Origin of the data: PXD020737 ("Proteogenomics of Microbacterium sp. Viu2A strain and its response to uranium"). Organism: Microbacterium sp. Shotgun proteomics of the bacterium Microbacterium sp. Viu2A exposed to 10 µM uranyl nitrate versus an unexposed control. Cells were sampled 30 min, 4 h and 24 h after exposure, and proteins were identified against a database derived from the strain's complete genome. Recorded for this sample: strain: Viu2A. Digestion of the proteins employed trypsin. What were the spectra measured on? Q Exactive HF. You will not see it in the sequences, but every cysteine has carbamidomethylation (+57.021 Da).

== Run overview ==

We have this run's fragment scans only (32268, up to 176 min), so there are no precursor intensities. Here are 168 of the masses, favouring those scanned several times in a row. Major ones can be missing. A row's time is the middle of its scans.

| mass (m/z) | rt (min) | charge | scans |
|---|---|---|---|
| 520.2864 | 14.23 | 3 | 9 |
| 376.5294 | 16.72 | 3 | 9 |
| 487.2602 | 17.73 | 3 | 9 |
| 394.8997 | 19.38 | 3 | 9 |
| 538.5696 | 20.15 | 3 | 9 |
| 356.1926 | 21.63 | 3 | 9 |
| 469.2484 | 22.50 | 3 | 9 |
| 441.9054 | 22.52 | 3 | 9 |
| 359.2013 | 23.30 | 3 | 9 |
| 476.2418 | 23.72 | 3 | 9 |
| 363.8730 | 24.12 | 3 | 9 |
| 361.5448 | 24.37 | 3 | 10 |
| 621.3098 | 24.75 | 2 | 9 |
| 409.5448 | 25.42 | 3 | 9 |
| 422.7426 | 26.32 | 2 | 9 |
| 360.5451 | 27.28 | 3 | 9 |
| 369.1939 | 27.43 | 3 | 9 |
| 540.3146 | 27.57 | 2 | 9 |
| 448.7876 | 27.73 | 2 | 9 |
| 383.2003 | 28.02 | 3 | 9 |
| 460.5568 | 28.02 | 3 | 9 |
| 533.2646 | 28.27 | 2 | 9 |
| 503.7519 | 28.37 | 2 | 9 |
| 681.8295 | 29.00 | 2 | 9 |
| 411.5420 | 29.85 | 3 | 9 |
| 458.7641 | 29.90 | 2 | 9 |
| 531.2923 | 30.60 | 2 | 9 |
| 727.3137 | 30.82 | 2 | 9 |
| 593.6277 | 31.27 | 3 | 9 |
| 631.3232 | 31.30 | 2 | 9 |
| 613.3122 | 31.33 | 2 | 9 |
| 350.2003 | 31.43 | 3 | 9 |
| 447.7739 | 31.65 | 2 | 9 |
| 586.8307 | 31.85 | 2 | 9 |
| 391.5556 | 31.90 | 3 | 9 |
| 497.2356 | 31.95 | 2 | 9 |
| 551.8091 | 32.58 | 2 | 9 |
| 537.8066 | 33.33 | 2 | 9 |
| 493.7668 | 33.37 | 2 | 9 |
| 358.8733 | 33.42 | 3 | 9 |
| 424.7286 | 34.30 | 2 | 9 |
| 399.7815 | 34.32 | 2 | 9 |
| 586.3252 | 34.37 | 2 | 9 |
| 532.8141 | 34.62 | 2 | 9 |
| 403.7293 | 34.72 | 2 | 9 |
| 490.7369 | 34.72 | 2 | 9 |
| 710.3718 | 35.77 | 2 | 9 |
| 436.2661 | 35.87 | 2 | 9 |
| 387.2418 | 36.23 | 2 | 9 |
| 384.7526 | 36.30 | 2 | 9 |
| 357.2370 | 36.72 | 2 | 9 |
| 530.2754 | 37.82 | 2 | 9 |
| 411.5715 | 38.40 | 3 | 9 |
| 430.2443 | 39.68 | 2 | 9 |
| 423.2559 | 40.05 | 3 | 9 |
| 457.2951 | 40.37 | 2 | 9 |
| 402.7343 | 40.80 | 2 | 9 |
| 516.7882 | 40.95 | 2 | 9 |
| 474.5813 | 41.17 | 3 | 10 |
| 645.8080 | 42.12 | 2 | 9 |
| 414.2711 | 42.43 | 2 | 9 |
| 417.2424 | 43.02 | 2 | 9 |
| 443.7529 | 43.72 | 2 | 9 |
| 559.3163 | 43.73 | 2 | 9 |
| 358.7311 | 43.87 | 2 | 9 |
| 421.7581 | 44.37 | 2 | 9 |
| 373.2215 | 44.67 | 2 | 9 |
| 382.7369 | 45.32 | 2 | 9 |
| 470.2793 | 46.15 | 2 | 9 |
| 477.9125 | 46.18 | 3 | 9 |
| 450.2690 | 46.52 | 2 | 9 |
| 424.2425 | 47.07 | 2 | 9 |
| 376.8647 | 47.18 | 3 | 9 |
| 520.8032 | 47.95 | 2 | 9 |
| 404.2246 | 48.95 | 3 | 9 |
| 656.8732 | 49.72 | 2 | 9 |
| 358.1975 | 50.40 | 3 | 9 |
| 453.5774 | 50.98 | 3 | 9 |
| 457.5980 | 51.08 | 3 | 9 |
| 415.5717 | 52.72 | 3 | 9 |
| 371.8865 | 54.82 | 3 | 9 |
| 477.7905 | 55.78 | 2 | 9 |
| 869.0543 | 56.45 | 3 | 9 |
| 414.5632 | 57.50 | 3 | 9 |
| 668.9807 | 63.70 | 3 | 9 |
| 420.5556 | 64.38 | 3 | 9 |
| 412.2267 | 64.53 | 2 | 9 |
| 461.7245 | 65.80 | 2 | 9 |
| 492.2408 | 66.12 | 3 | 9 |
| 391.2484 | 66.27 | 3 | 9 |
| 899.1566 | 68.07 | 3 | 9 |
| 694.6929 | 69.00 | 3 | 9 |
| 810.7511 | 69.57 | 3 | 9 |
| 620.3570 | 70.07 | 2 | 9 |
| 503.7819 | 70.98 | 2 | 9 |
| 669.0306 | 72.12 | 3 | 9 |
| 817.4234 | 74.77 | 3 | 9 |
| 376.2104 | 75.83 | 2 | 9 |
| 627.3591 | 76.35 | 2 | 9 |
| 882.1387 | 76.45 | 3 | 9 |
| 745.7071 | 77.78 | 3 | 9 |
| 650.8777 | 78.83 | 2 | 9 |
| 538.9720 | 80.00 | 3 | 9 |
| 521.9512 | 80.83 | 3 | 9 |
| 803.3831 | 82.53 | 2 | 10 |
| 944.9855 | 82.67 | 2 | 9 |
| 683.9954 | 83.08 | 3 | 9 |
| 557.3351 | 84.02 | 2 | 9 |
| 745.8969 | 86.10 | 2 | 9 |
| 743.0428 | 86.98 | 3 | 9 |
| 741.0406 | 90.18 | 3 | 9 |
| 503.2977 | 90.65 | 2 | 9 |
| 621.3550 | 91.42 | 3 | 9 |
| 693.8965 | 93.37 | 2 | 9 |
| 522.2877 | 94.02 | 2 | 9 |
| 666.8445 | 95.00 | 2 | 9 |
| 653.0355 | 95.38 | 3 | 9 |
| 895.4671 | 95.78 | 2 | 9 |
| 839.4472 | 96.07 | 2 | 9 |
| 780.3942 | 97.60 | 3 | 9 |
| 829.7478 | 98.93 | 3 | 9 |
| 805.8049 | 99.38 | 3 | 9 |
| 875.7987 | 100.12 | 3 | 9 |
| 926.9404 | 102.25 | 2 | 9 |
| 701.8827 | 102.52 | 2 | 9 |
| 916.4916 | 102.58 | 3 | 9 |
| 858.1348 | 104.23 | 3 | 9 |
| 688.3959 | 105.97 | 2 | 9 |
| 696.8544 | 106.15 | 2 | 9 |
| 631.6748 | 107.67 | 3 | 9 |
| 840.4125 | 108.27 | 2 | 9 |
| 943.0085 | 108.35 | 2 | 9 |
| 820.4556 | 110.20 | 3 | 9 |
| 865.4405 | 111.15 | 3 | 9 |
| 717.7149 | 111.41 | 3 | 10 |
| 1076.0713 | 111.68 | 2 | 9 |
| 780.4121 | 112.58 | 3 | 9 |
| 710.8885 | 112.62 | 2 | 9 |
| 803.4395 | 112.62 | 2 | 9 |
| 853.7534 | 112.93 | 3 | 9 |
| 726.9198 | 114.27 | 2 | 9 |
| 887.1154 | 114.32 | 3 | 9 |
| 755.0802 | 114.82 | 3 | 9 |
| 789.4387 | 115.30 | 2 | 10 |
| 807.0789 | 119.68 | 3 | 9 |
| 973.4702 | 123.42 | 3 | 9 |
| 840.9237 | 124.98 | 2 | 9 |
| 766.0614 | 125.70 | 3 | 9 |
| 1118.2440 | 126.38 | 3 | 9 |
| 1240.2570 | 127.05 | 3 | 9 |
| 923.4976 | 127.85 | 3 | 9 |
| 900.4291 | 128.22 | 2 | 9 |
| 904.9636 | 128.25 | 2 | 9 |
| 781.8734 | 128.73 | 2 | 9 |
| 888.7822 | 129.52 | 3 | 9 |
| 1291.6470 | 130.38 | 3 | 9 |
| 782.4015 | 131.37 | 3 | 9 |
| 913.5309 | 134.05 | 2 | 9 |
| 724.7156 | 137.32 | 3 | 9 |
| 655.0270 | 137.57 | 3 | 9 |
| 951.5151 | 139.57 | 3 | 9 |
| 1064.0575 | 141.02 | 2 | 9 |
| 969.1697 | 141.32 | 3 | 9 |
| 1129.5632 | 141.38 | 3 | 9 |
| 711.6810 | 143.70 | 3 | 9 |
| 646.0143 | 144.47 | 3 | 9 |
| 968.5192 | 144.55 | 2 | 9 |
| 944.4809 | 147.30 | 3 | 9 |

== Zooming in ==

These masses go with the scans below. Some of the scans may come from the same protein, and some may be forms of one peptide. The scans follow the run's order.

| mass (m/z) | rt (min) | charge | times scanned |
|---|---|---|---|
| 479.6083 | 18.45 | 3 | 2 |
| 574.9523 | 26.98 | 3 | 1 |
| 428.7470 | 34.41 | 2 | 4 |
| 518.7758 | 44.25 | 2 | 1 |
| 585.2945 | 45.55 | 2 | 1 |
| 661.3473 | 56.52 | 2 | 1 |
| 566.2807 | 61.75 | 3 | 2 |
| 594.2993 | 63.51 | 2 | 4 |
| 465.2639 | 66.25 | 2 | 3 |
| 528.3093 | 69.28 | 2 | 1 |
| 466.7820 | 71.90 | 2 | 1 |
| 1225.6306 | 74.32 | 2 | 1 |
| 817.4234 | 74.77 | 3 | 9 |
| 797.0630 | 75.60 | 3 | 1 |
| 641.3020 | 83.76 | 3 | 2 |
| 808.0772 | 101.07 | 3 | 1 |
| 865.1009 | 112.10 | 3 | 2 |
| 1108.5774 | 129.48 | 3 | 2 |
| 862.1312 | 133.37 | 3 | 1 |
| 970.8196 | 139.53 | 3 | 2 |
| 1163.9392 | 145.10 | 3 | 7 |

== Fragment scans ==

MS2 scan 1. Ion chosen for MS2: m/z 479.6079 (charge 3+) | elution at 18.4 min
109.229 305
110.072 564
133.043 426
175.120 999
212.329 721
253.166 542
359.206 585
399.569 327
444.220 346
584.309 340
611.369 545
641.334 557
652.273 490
Sequences that fit: {"LRQENPALRPSR": 0.90}
Labelled peaks:
| m/z | ion |
|---|---|
| 175.120 | y1 |
| 359.206 | y3 |
| 641.334 | b5 |
| 611.369 | y5-NH3 |
| 253.166 | b2-NH3 |
| 584.309 | y10 2+ |

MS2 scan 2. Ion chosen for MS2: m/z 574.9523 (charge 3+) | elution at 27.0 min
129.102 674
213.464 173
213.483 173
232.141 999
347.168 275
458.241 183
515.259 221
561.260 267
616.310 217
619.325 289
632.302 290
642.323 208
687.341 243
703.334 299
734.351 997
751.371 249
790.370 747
Sequences that fit: {"LREGYDKASAAVDDGR": 0.99}
Labelled peaks:
| m/z | ion |
|---|---|
| 232.141 | y2 |
| 734.351 | b6 |
| 790.370 | y8 |
| 703.334 | y7 |
| 632.302 | y6 |
| 619.325 | b5 |
| 347.168 | y3 |
| 561.260 | y5 |
| 458.241 | b8-H2O 2+ |

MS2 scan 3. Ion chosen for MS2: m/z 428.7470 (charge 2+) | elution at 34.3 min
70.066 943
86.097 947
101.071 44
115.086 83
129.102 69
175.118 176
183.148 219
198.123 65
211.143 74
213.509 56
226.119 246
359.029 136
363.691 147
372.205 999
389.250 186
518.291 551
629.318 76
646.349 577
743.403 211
Sequences that fit: {"LPQELTR": 0.99}
Labelled peaks:
| m/z | ion |
|---|---|
| 372.205 | y6 2+ |
| 86.097 | immonium L/I |
| 70.066 | immonium P |
| 646.349 | y5 |
| 518.291 | y4 |
| 226.119 | internal PQ |
| 183.148 | a2 |
| 743.403 | y6 |
| 389.250 | y3 |
| 175.118 | y1 |
| 363.691 | y6-NH3 2+ |
| 629.318 | y5-NH3 |
| 211.143 | b2 |
| 198.123 | internal PQ-CO |
| 101.071 | immonium Q |

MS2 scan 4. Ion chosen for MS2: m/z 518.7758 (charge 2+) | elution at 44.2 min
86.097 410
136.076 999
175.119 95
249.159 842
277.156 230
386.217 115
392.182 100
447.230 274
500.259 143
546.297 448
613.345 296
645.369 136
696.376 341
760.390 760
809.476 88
Sequences that fit: {"LYDVVASGGR": 0.99}
Labelled peaks:
| m/z | ion |
|---|---|
| 136.076 | immonium Y |
| 249.159 | a2 |
| 760.390 | y8 |
| 546.297 | y6 |
| 86.097 | immonium L/I |
| 447.230 | y5 |
| 277.156 | b2 |
| 645.369 | y7 |
| 392.182 | b3 |
| 175.119 | y1 |

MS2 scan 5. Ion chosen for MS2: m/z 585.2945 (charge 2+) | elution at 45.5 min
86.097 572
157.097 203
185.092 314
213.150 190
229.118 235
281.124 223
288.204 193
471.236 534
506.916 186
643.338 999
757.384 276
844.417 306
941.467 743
Sequences that fit: {"LDPSNPEELR": 0.99}
Labelled peaks:
| m/z | ion |
|---|---|
| 643.338 | y5 |
| 941.467 | y8 |
| 86.097 | immonium L/I |
| 471.236 | y8 2+ |
| 185.092 | internal PS |
| 844.417 | y7 |
| 757.384 | y6 |
| 229.118 | b2 |
| 157.097 | internal PS-CO |
| 288.204 | y2 |

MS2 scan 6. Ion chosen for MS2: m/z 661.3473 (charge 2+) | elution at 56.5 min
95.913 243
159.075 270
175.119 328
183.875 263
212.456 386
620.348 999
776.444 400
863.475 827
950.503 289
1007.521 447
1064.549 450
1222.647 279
Sequences that fit: {"VGTGGSSGVGFLQR": 0.99}
Labelled peaks:
| m/z | ion |
|---|---|
| 620.348 | y5 |
| 863.475 | y8 |
| 1064.549 | y11 |
| 1007.521 | y10 |
| 776.444 | y7 |
| 175.119 | y1 |
| 950.503 | y9 |
| 159.075 | internal GT |

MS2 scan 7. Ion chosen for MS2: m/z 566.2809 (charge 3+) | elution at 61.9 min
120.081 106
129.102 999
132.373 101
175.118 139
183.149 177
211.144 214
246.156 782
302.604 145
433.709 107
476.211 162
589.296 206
Sequences that fit: {"DTHRQLDEIIDDAR": 0.90}
Labelled peaks:
| m/z | ion |
|---|---|
| 246.156 | y2 |
| 589.296 | y5 |
| 476.211 | y4 |
| 175.118 | y1 |
| 433.709 | b7 2+ |

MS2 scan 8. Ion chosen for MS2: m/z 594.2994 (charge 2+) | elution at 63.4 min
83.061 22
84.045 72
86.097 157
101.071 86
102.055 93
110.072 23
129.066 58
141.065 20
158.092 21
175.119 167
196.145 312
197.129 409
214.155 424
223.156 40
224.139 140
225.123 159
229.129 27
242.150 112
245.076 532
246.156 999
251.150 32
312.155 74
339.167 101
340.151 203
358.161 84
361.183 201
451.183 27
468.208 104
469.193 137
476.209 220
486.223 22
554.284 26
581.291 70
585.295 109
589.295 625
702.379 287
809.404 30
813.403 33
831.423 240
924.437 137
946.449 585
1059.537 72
Relative to scan 7, the neutral mass is about 509.24 Da lighter. The peaks in common include scan 7's y1, y2, y4 and y5.
Sequences that fit: {"QLDEIIDDAR": 0.99}
Labelled peaks:
| m/z | ion |
|---|---|
| 246.156 | y2 |
| 589.295 | y5 |
| 946.449 | y8 |
| 245.076 | internal DE |
| 214.155 | a2 |
| 702.379 | y6 |
| 831.423 | y7 |
| 476.209 | y4 |
| 340.151 | b3-NH3 |
| 361.183 | y3 |
| 175.119 | y1 |
| 225.123 | b2-NH3 |
| 86.097 | immonium L/I |
| 224.139 | b2-H2O |
| 924.437 | b8-H2O |
| 469.193 | b4-NH3 |
| 242.150 | b2 |
| 585.295 | p-H2O 2+ |
| 468.208 | b4-H2O |
| 339.167 | b3-H2O |
| 102.055 | immonium E |
| 101.071 | a1 |
| 358.161 | internal LDE |
| 84.045 | immonium E-H2O |
| 1059.537 | y9 |
| 581.291 | b5-H2O |
| 813.403 | y7-H2O |
| 809.404 | b7-H2O |
| 229.129 | y2-NH3 |
| 486.223 | b4 |
| 158.092 | y1-NH3 |

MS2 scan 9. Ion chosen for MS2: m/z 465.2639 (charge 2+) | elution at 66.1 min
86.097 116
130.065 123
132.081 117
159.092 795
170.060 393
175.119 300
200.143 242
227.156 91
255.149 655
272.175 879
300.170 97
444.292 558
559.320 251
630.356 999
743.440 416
Sequences that fit: {"WLADAVVR": 0.99}
Labelled peaks:
| m/z | ion |
|---|---|
| 630.356 | y6 |
| 272.175 | a2 |
| 159.092 | immonium W |
| 444.292 | y4 |
| 743.440 | y7 |
| 175.119 | y1 |
| 559.320 | y5 |
| 86.097 | immonium L/I |
| 300.170 | b2 |

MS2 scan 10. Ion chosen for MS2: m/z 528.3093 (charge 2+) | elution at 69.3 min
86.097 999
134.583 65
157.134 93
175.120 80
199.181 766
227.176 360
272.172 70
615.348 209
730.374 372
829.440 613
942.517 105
Sequences that fit: {"ILVDELTPR": 0.99}
Labelled peaks:
| m/z | ion |
|---|---|
| 86.097 | immonium L/I |
| 199.181 | a2 |
| 829.440 | y7 |
| 730.374 | y6 |
| 227.176 | b2 |
| 615.348 | y5 |
| 175.120 | y1 |
| 272.172 | y2 |

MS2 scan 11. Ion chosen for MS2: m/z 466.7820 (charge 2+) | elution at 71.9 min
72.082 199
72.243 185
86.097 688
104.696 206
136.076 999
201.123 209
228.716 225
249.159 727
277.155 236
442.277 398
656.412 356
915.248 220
Sequences that fit: {"YLLTPLGR": 0.90}
Labelled peaks:
| m/z | ion |
|---|---|
| 136.076 | immonium Y |
| 249.159 | a2 |
| 86.097 | immonium L/I |
| 442.277 | y4 |
| 656.412 | y6 |
| 277.155 | b2 |

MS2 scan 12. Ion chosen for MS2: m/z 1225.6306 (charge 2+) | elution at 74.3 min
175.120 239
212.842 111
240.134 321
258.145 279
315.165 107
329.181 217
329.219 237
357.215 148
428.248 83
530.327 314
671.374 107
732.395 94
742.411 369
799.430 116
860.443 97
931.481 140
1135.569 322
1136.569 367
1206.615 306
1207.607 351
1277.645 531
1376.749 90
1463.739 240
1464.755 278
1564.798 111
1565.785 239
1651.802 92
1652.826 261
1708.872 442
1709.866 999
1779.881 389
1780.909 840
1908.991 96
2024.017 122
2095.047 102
Sequences that fit: {"VSAVADKAGSTSVAAGFAQSDELIR": 0.99}
Labelled peaks:
| m/z | ion |
|---|---|
| 1277.645 | y12 |
| 1708.872 | y17 |
| 1779.881 | y18 |
| 742.411 | b8 |
| 1136.569 | y10 M+1 |
| 1135.569 | y10 |
| 240.134 | b3-H2O |
| 530.327 | y4 |
| 1206.615 | y11 |
| 258.145 | b3 |
| 1464.755 | y14 M+1 |
| 1463.739 | y14 |
| 175.120 | y1 |
| 329.219 | a4 |
| 329.181 | internal SAVA |
| 357.215 | b4 |
| 931.481 | y8 |
| 799.430 | b9 |
| 1564.798 | y15 |
| 315.165 | internal ADK |
| 671.374 | b7 |
| 860.443 | y7 |
| 732.395 | y6 |
| 1651.802 | y16 |
| 428.248 | b5 |

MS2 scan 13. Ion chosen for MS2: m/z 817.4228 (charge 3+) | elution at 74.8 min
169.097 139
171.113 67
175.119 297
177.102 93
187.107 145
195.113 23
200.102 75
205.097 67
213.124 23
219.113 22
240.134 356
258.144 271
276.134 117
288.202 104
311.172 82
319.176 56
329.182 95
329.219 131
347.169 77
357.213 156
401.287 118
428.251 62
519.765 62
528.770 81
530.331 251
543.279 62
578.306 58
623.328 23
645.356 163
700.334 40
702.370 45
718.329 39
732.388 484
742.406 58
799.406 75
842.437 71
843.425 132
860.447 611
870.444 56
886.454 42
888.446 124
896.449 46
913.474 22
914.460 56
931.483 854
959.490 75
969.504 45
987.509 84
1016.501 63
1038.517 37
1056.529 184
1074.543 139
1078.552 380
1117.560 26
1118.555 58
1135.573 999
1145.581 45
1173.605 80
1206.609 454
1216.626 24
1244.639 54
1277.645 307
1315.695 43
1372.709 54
Same neutral mass as scan 12, at another charge and at about the same time. Shared peaks include that scan's y1, y4, y6, y7, y8, y10, y11 and y12.
Sequences that fit: {"VSAVADKAGSTSVAAGFAQSDELIR": 0.99}
Labelled peaks:
| m/z | ion |
|---|---|
| 1135.573 | y10 |
| 931.483 | y8 |
| 860.447 | y7 |
| 732.388 | y6 |
| 1206.609 | y11 |
| 1078.552 | y9 |
| 240.134 | b3-H2O |
| 1277.645 | y12 |
| 175.119 | y1 |
| 258.144 | b3 |
| 530.331 | y4 |
| 1056.529 | b12-H2O |
| 645.356 | y5 |
| 357.213 | b4 |
| 187.107 | b2 |
| 169.097 | b2-H2O |
| 1074.543 | b12 |
| 843.425 | y7-NH3 |
| 329.219 | a4 |
| 401.287 | y3 |
| 276.134 | internal AGF |
| 288.202 | y2 |
| 329.182 | internal SAVA |
| 177.102 | internal GF-CO |
| 987.509 | b11 |
| 528.770 | b12-H2O 2+ |
| 1173.605 | b13 |
| 347.169 | internal FAQ |
| 200.102 | internal AQ |
| 842.437 | y7-H2O |
| 205.097 | internal GF |
| 171.113 | internal AV |
| 428.251 | b5 |
| 543.279 | b6 |
| 1118.555 | y10-NH3 |
| 742.406 | b8 |
| 578.306 | b13-H2O 2+ |
| 914.460 | y8-NH3 |
| 1372.709 | b16 |
| 1244.639 | b14 |
| 969.504 | b11-H2O |
| 1315.695 | b15 |
| 886.454 | b10 |
| 1038.517 | y21-H2O 2+ |
| 1117.560 | y10-H2O |
| 913.474 | y8-H2O |
| 219.113 | internal FA |

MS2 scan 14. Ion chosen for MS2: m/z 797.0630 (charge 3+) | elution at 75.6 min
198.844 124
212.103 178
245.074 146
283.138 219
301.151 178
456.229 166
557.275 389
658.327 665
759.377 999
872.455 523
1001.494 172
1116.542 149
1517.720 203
Sequences that fit: {"GATALVFRGDDGLDELTTTGHSR": 0.90}
Labelled peaks:
| m/z | ion |
|---|---|
| 759.377 | y7 |
| 658.327 | y6 |
| 872.455 | y8 |
| 557.275 | y5 |
| 283.138 | b4-H2O |
| 1517.720 | b15 |
| 212.103 | b3-H2O |
| 301.151 | b4 |
| 1001.494 | y9 |
| 456.229 | y4 |
| 1116.542 | y10 |

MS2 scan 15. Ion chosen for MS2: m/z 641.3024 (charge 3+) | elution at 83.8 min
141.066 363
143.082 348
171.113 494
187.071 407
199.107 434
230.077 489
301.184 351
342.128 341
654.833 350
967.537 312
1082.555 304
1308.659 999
Sequences that fit: {"ADNDPTPEDFQEFLRK": 0.90}
Labelled peaks:
| m/z | ion |
|---|---|
| 1308.659 | y10 |
| 171.113 | internal PT-CO |
| 230.077 | internal DN |
| 199.107 | internal PT |
| 187.071 | b2 |
| 654.833 | y10 2+ |
| 342.128 | internal PED |
| 967.537 | y7 |
| 1082.555 | y8 |

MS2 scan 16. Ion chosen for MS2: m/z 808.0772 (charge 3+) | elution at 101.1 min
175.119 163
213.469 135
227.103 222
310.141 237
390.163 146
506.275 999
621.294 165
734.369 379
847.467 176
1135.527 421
Sequences that fit: {"VGGPHGPGNTFNPETLLLDPYAR": 0.90}
Labelled peaks:
| m/z | ion |
|---|---|
| 506.275 | y4 |
| 1135.527 | b12 |
| 734.369 | y6 |
| 227.103 | internal PE |
| 847.467 | y7 |
| 621.294 | y5 |
| 175.119 | y1 |

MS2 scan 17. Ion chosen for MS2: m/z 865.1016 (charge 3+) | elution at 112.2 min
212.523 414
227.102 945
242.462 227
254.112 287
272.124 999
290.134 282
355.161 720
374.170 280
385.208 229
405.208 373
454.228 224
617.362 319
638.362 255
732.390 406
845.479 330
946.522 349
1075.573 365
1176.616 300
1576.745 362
Sequences that fit: {"TTSLPEFPAGEVSTTETIDLVTER": 0.90}
Labelled peaks:
| m/z | ion |
|---|---|
| 272.124 | b3-H2O |
| 227.102 | internal PE |
| 355.161 | internal PAGE |
| 732.390 | y6 |
| 405.208 | y3 |
| 1075.573 | y9 |
| 946.522 | y8 |
| 845.479 | y7 |
| 617.362 | y5 |
| 1176.616 | y10 |
| 290.134 | b3 |
| 374.170 | internal PEF |
| 385.208 | b4-H2O |
| 454.228 | internal PAGEV |

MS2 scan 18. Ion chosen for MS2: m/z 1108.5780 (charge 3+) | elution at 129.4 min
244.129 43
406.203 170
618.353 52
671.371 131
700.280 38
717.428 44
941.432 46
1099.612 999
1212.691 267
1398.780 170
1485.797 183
Sequences that fit: {"TAAVEKAPGDSVEDAVANLSWLPGEVVLVGSSR": 0.90}
Labelled peaks:
| m/z | ion |
|---|---|
| 1099.612 | y11 |
| 1212.691 | y12 |
| 1485.797 | y14 |
| 406.203 | y4 |
| 1398.780 | y13 |
| 671.371 | b7 |
| 618.353 | y6 |
| 717.428 | y7 |
| 244.129 | b3 |

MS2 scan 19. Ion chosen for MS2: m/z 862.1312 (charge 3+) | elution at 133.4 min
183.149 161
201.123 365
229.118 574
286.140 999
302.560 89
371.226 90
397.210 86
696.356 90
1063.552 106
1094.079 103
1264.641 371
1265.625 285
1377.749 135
Sequences that fit: {"DLGIPIADLADLIGGSPQHNAEVLR": 0.60, "none of these": 0.40}
Labelled peaks:
| m/z | ion |
|---|---|
| 286.140 | b3 |
| 229.118 | b2 |
| 1264.641 | y12 |
| 201.123 | a2 |
| 1377.749 | b14 |
| 1063.552 | y9 |
| 397.210 | internal PIAD |

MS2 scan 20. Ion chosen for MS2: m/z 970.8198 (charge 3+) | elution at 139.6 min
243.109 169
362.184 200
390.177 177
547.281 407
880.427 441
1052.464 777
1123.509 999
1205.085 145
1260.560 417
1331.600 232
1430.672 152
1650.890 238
Sequences that fit: {"GANFIGVHELLDTIVAHAGDFADTAAER": 0.90}
Labelled peaks:
| m/z | ion |
|---|---|
| 1123.509 | y11 |
| 1052.464 | y10 |
| 880.427 | y8 |
| 1260.560 | y12 |
| 547.281 | y5 |
| 1650.890 | b16 |
| 1331.600 | y13 |
| 362.184 | a4 |
| 390.177 | b4 |
| 243.109 | b3 |
| 1430.672 | y14 |

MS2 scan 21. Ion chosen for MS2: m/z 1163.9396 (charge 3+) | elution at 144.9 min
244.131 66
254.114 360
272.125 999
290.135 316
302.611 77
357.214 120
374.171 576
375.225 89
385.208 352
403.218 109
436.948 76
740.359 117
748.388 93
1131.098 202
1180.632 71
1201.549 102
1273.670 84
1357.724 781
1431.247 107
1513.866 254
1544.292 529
Sequences that fit: {"TTSLPEFPAGEVSTTETIDLVTERLEAAVGTVR": 0.90}
Labelled peaks:
| m/z | ion |
|---|---|
| 272.125 | b3-H2O |
| 1357.724 | y26 2+ |
| 374.171 | internal PEF |
| 1544.292 | y29 2+ |
| 385.208 | b4-H2O |
| 290.135 | b3 |
| 1513.866 | y14 |
| 1131.098 | y21 2+ |
| 357.214 | internal VGTV |
| 403.218 | b4 |
| 1431.247 | y27 2+ |
| 375.225 | a4 |
| 1273.670 | y24 2+ |
| 1180.632 | y22 2+ |

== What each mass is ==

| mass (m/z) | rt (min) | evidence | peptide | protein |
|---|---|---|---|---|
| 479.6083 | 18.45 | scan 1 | LRQENPALRPSR | glgX |
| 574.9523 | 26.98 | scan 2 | LREGYDKASAAVDDGR | trpD |
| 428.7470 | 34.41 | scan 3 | LPQELTR | Universal stress protein (A0ACD4B3Q7) |
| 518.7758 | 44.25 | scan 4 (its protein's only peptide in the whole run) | LYDVVASGGR | Glycosyltransferase (A0ACD4B2E7) (rests on one peptide) |
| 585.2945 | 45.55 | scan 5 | LDPSNPEELR | Zinc-dependent metalloprotease (A0AAJ5SHG7) |
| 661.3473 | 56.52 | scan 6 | VGTGGSSGVGFLQR | kynA |
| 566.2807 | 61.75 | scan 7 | DTHRQLDEIIDDAR | DNA starvation/stationary phase protection protein (A0AAD3X3Y5) |
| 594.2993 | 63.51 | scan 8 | QLDEIIDDAR | DNA starvation/stationary phase protection protein (A0AAD3X3Y5) |
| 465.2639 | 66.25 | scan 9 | WLADAVVR | Universal stress protein (A0ACD4B3Q7) |
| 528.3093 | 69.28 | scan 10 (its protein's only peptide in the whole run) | ILVDELTPR | lepB (rests on one peptide) |
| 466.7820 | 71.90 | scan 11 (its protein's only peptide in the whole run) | YLLTPLGR | Helix-turn-helix transcriptional regulator (A0AAD3X1A5) (rests on one peptide) |
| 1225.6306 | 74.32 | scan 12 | VSAVADKAGSTSVAAGFAQSDELIR | DNA starvation/stationary phase protection protein (A0ACD4B1F5) |
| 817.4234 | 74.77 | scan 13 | VSAVADKAGSTSVAAGFAQSDELIR | DNA starvation/stationary phase protection protein (A0ACD4B1F5) |
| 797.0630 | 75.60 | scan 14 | GATALVFRGDDGLDELTTTGHSR | trpD |
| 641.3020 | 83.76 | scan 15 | ADNDPTPEDFQEFLRK | Zinc-dependent metalloprotease (A0AAJ5SHG7) |
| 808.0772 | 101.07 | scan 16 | VGGPHGPGNTFNPETLLLDPYAR | glgX |
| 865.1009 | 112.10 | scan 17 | TTSLPEFPAGEVSTTETIDLVTER | DNA starvation/stationary phase protection protein (A0AAD3X3Y5) |
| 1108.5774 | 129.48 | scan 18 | TAAVEKAPGDSVEDAVANLSWLPGEVVLVGSSR | Universal stress protein (A0ACD4B3Q7) |
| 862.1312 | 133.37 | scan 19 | DLGIPIADLADLIGGSPQHNAEVLR (uncertain) | trpD, if the peptide is right |
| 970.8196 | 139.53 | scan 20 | GANFIGVHELLDTIVAHAGDFADTAAER | DNA starvation/stationary phase protection protein (A0ACD4B1F5) |
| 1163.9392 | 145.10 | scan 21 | TTSLPEFPAGEVSTTETIDLVTERLEAAVGTVR | DNA starvation/stationary phase protection protein (A0AAD3X3Y5) |

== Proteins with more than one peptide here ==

- Scans 1 and 16: 2 peptides of Glycogen debranching protein GlgX (glgX, A0ACD4B1J9, Microbacterium maritypicum). These scans cover residues 83-105 and 564-575 of its 690 residues.
- Scans 2 and 14: 2 peptides of Anthranilate phosphoribosyltransferase (trpD, A0AAD3X5Z5, Microbacterium maritypicum). These scans cover residues 215-237 and 321-336 of its 356 residues. Scan 19 may belong here too.
- Scans 3, 9 and 18: 3 peptides of Universal stress protein (NMQ05_14305, A0ACD4B3Q7, Microbacterium maritypicum). These scans cover residues 66-80 and 225-257 of its 294 residues.
- Scans 5 and 15: 2 peptides of Zinc-dependent metalloprotease (PWF71_10885, A0AAJ5SHG7, Microbacterium maritypicum). These scans cover residues 2-17 and 279-288 of its 469 residues.
- Scans 7, 8, 17 and 21: 4 peptides of DNA starvation/stationary phase protection protein (F6W70_05315, A0AAD3X3Y5, Microbacterium maritypicum). These scans cover residues 67-80 and 107-139 of its 180 residues.
- Scans 12, 13 and 20: 2 peptides of DNA starvation/stationary phase protection protein (NMQ05_09340, A0ACD4B1F5, Microbacterium maritypicum). These scans cover residues 47-74 and 86-110 of its 161 residues.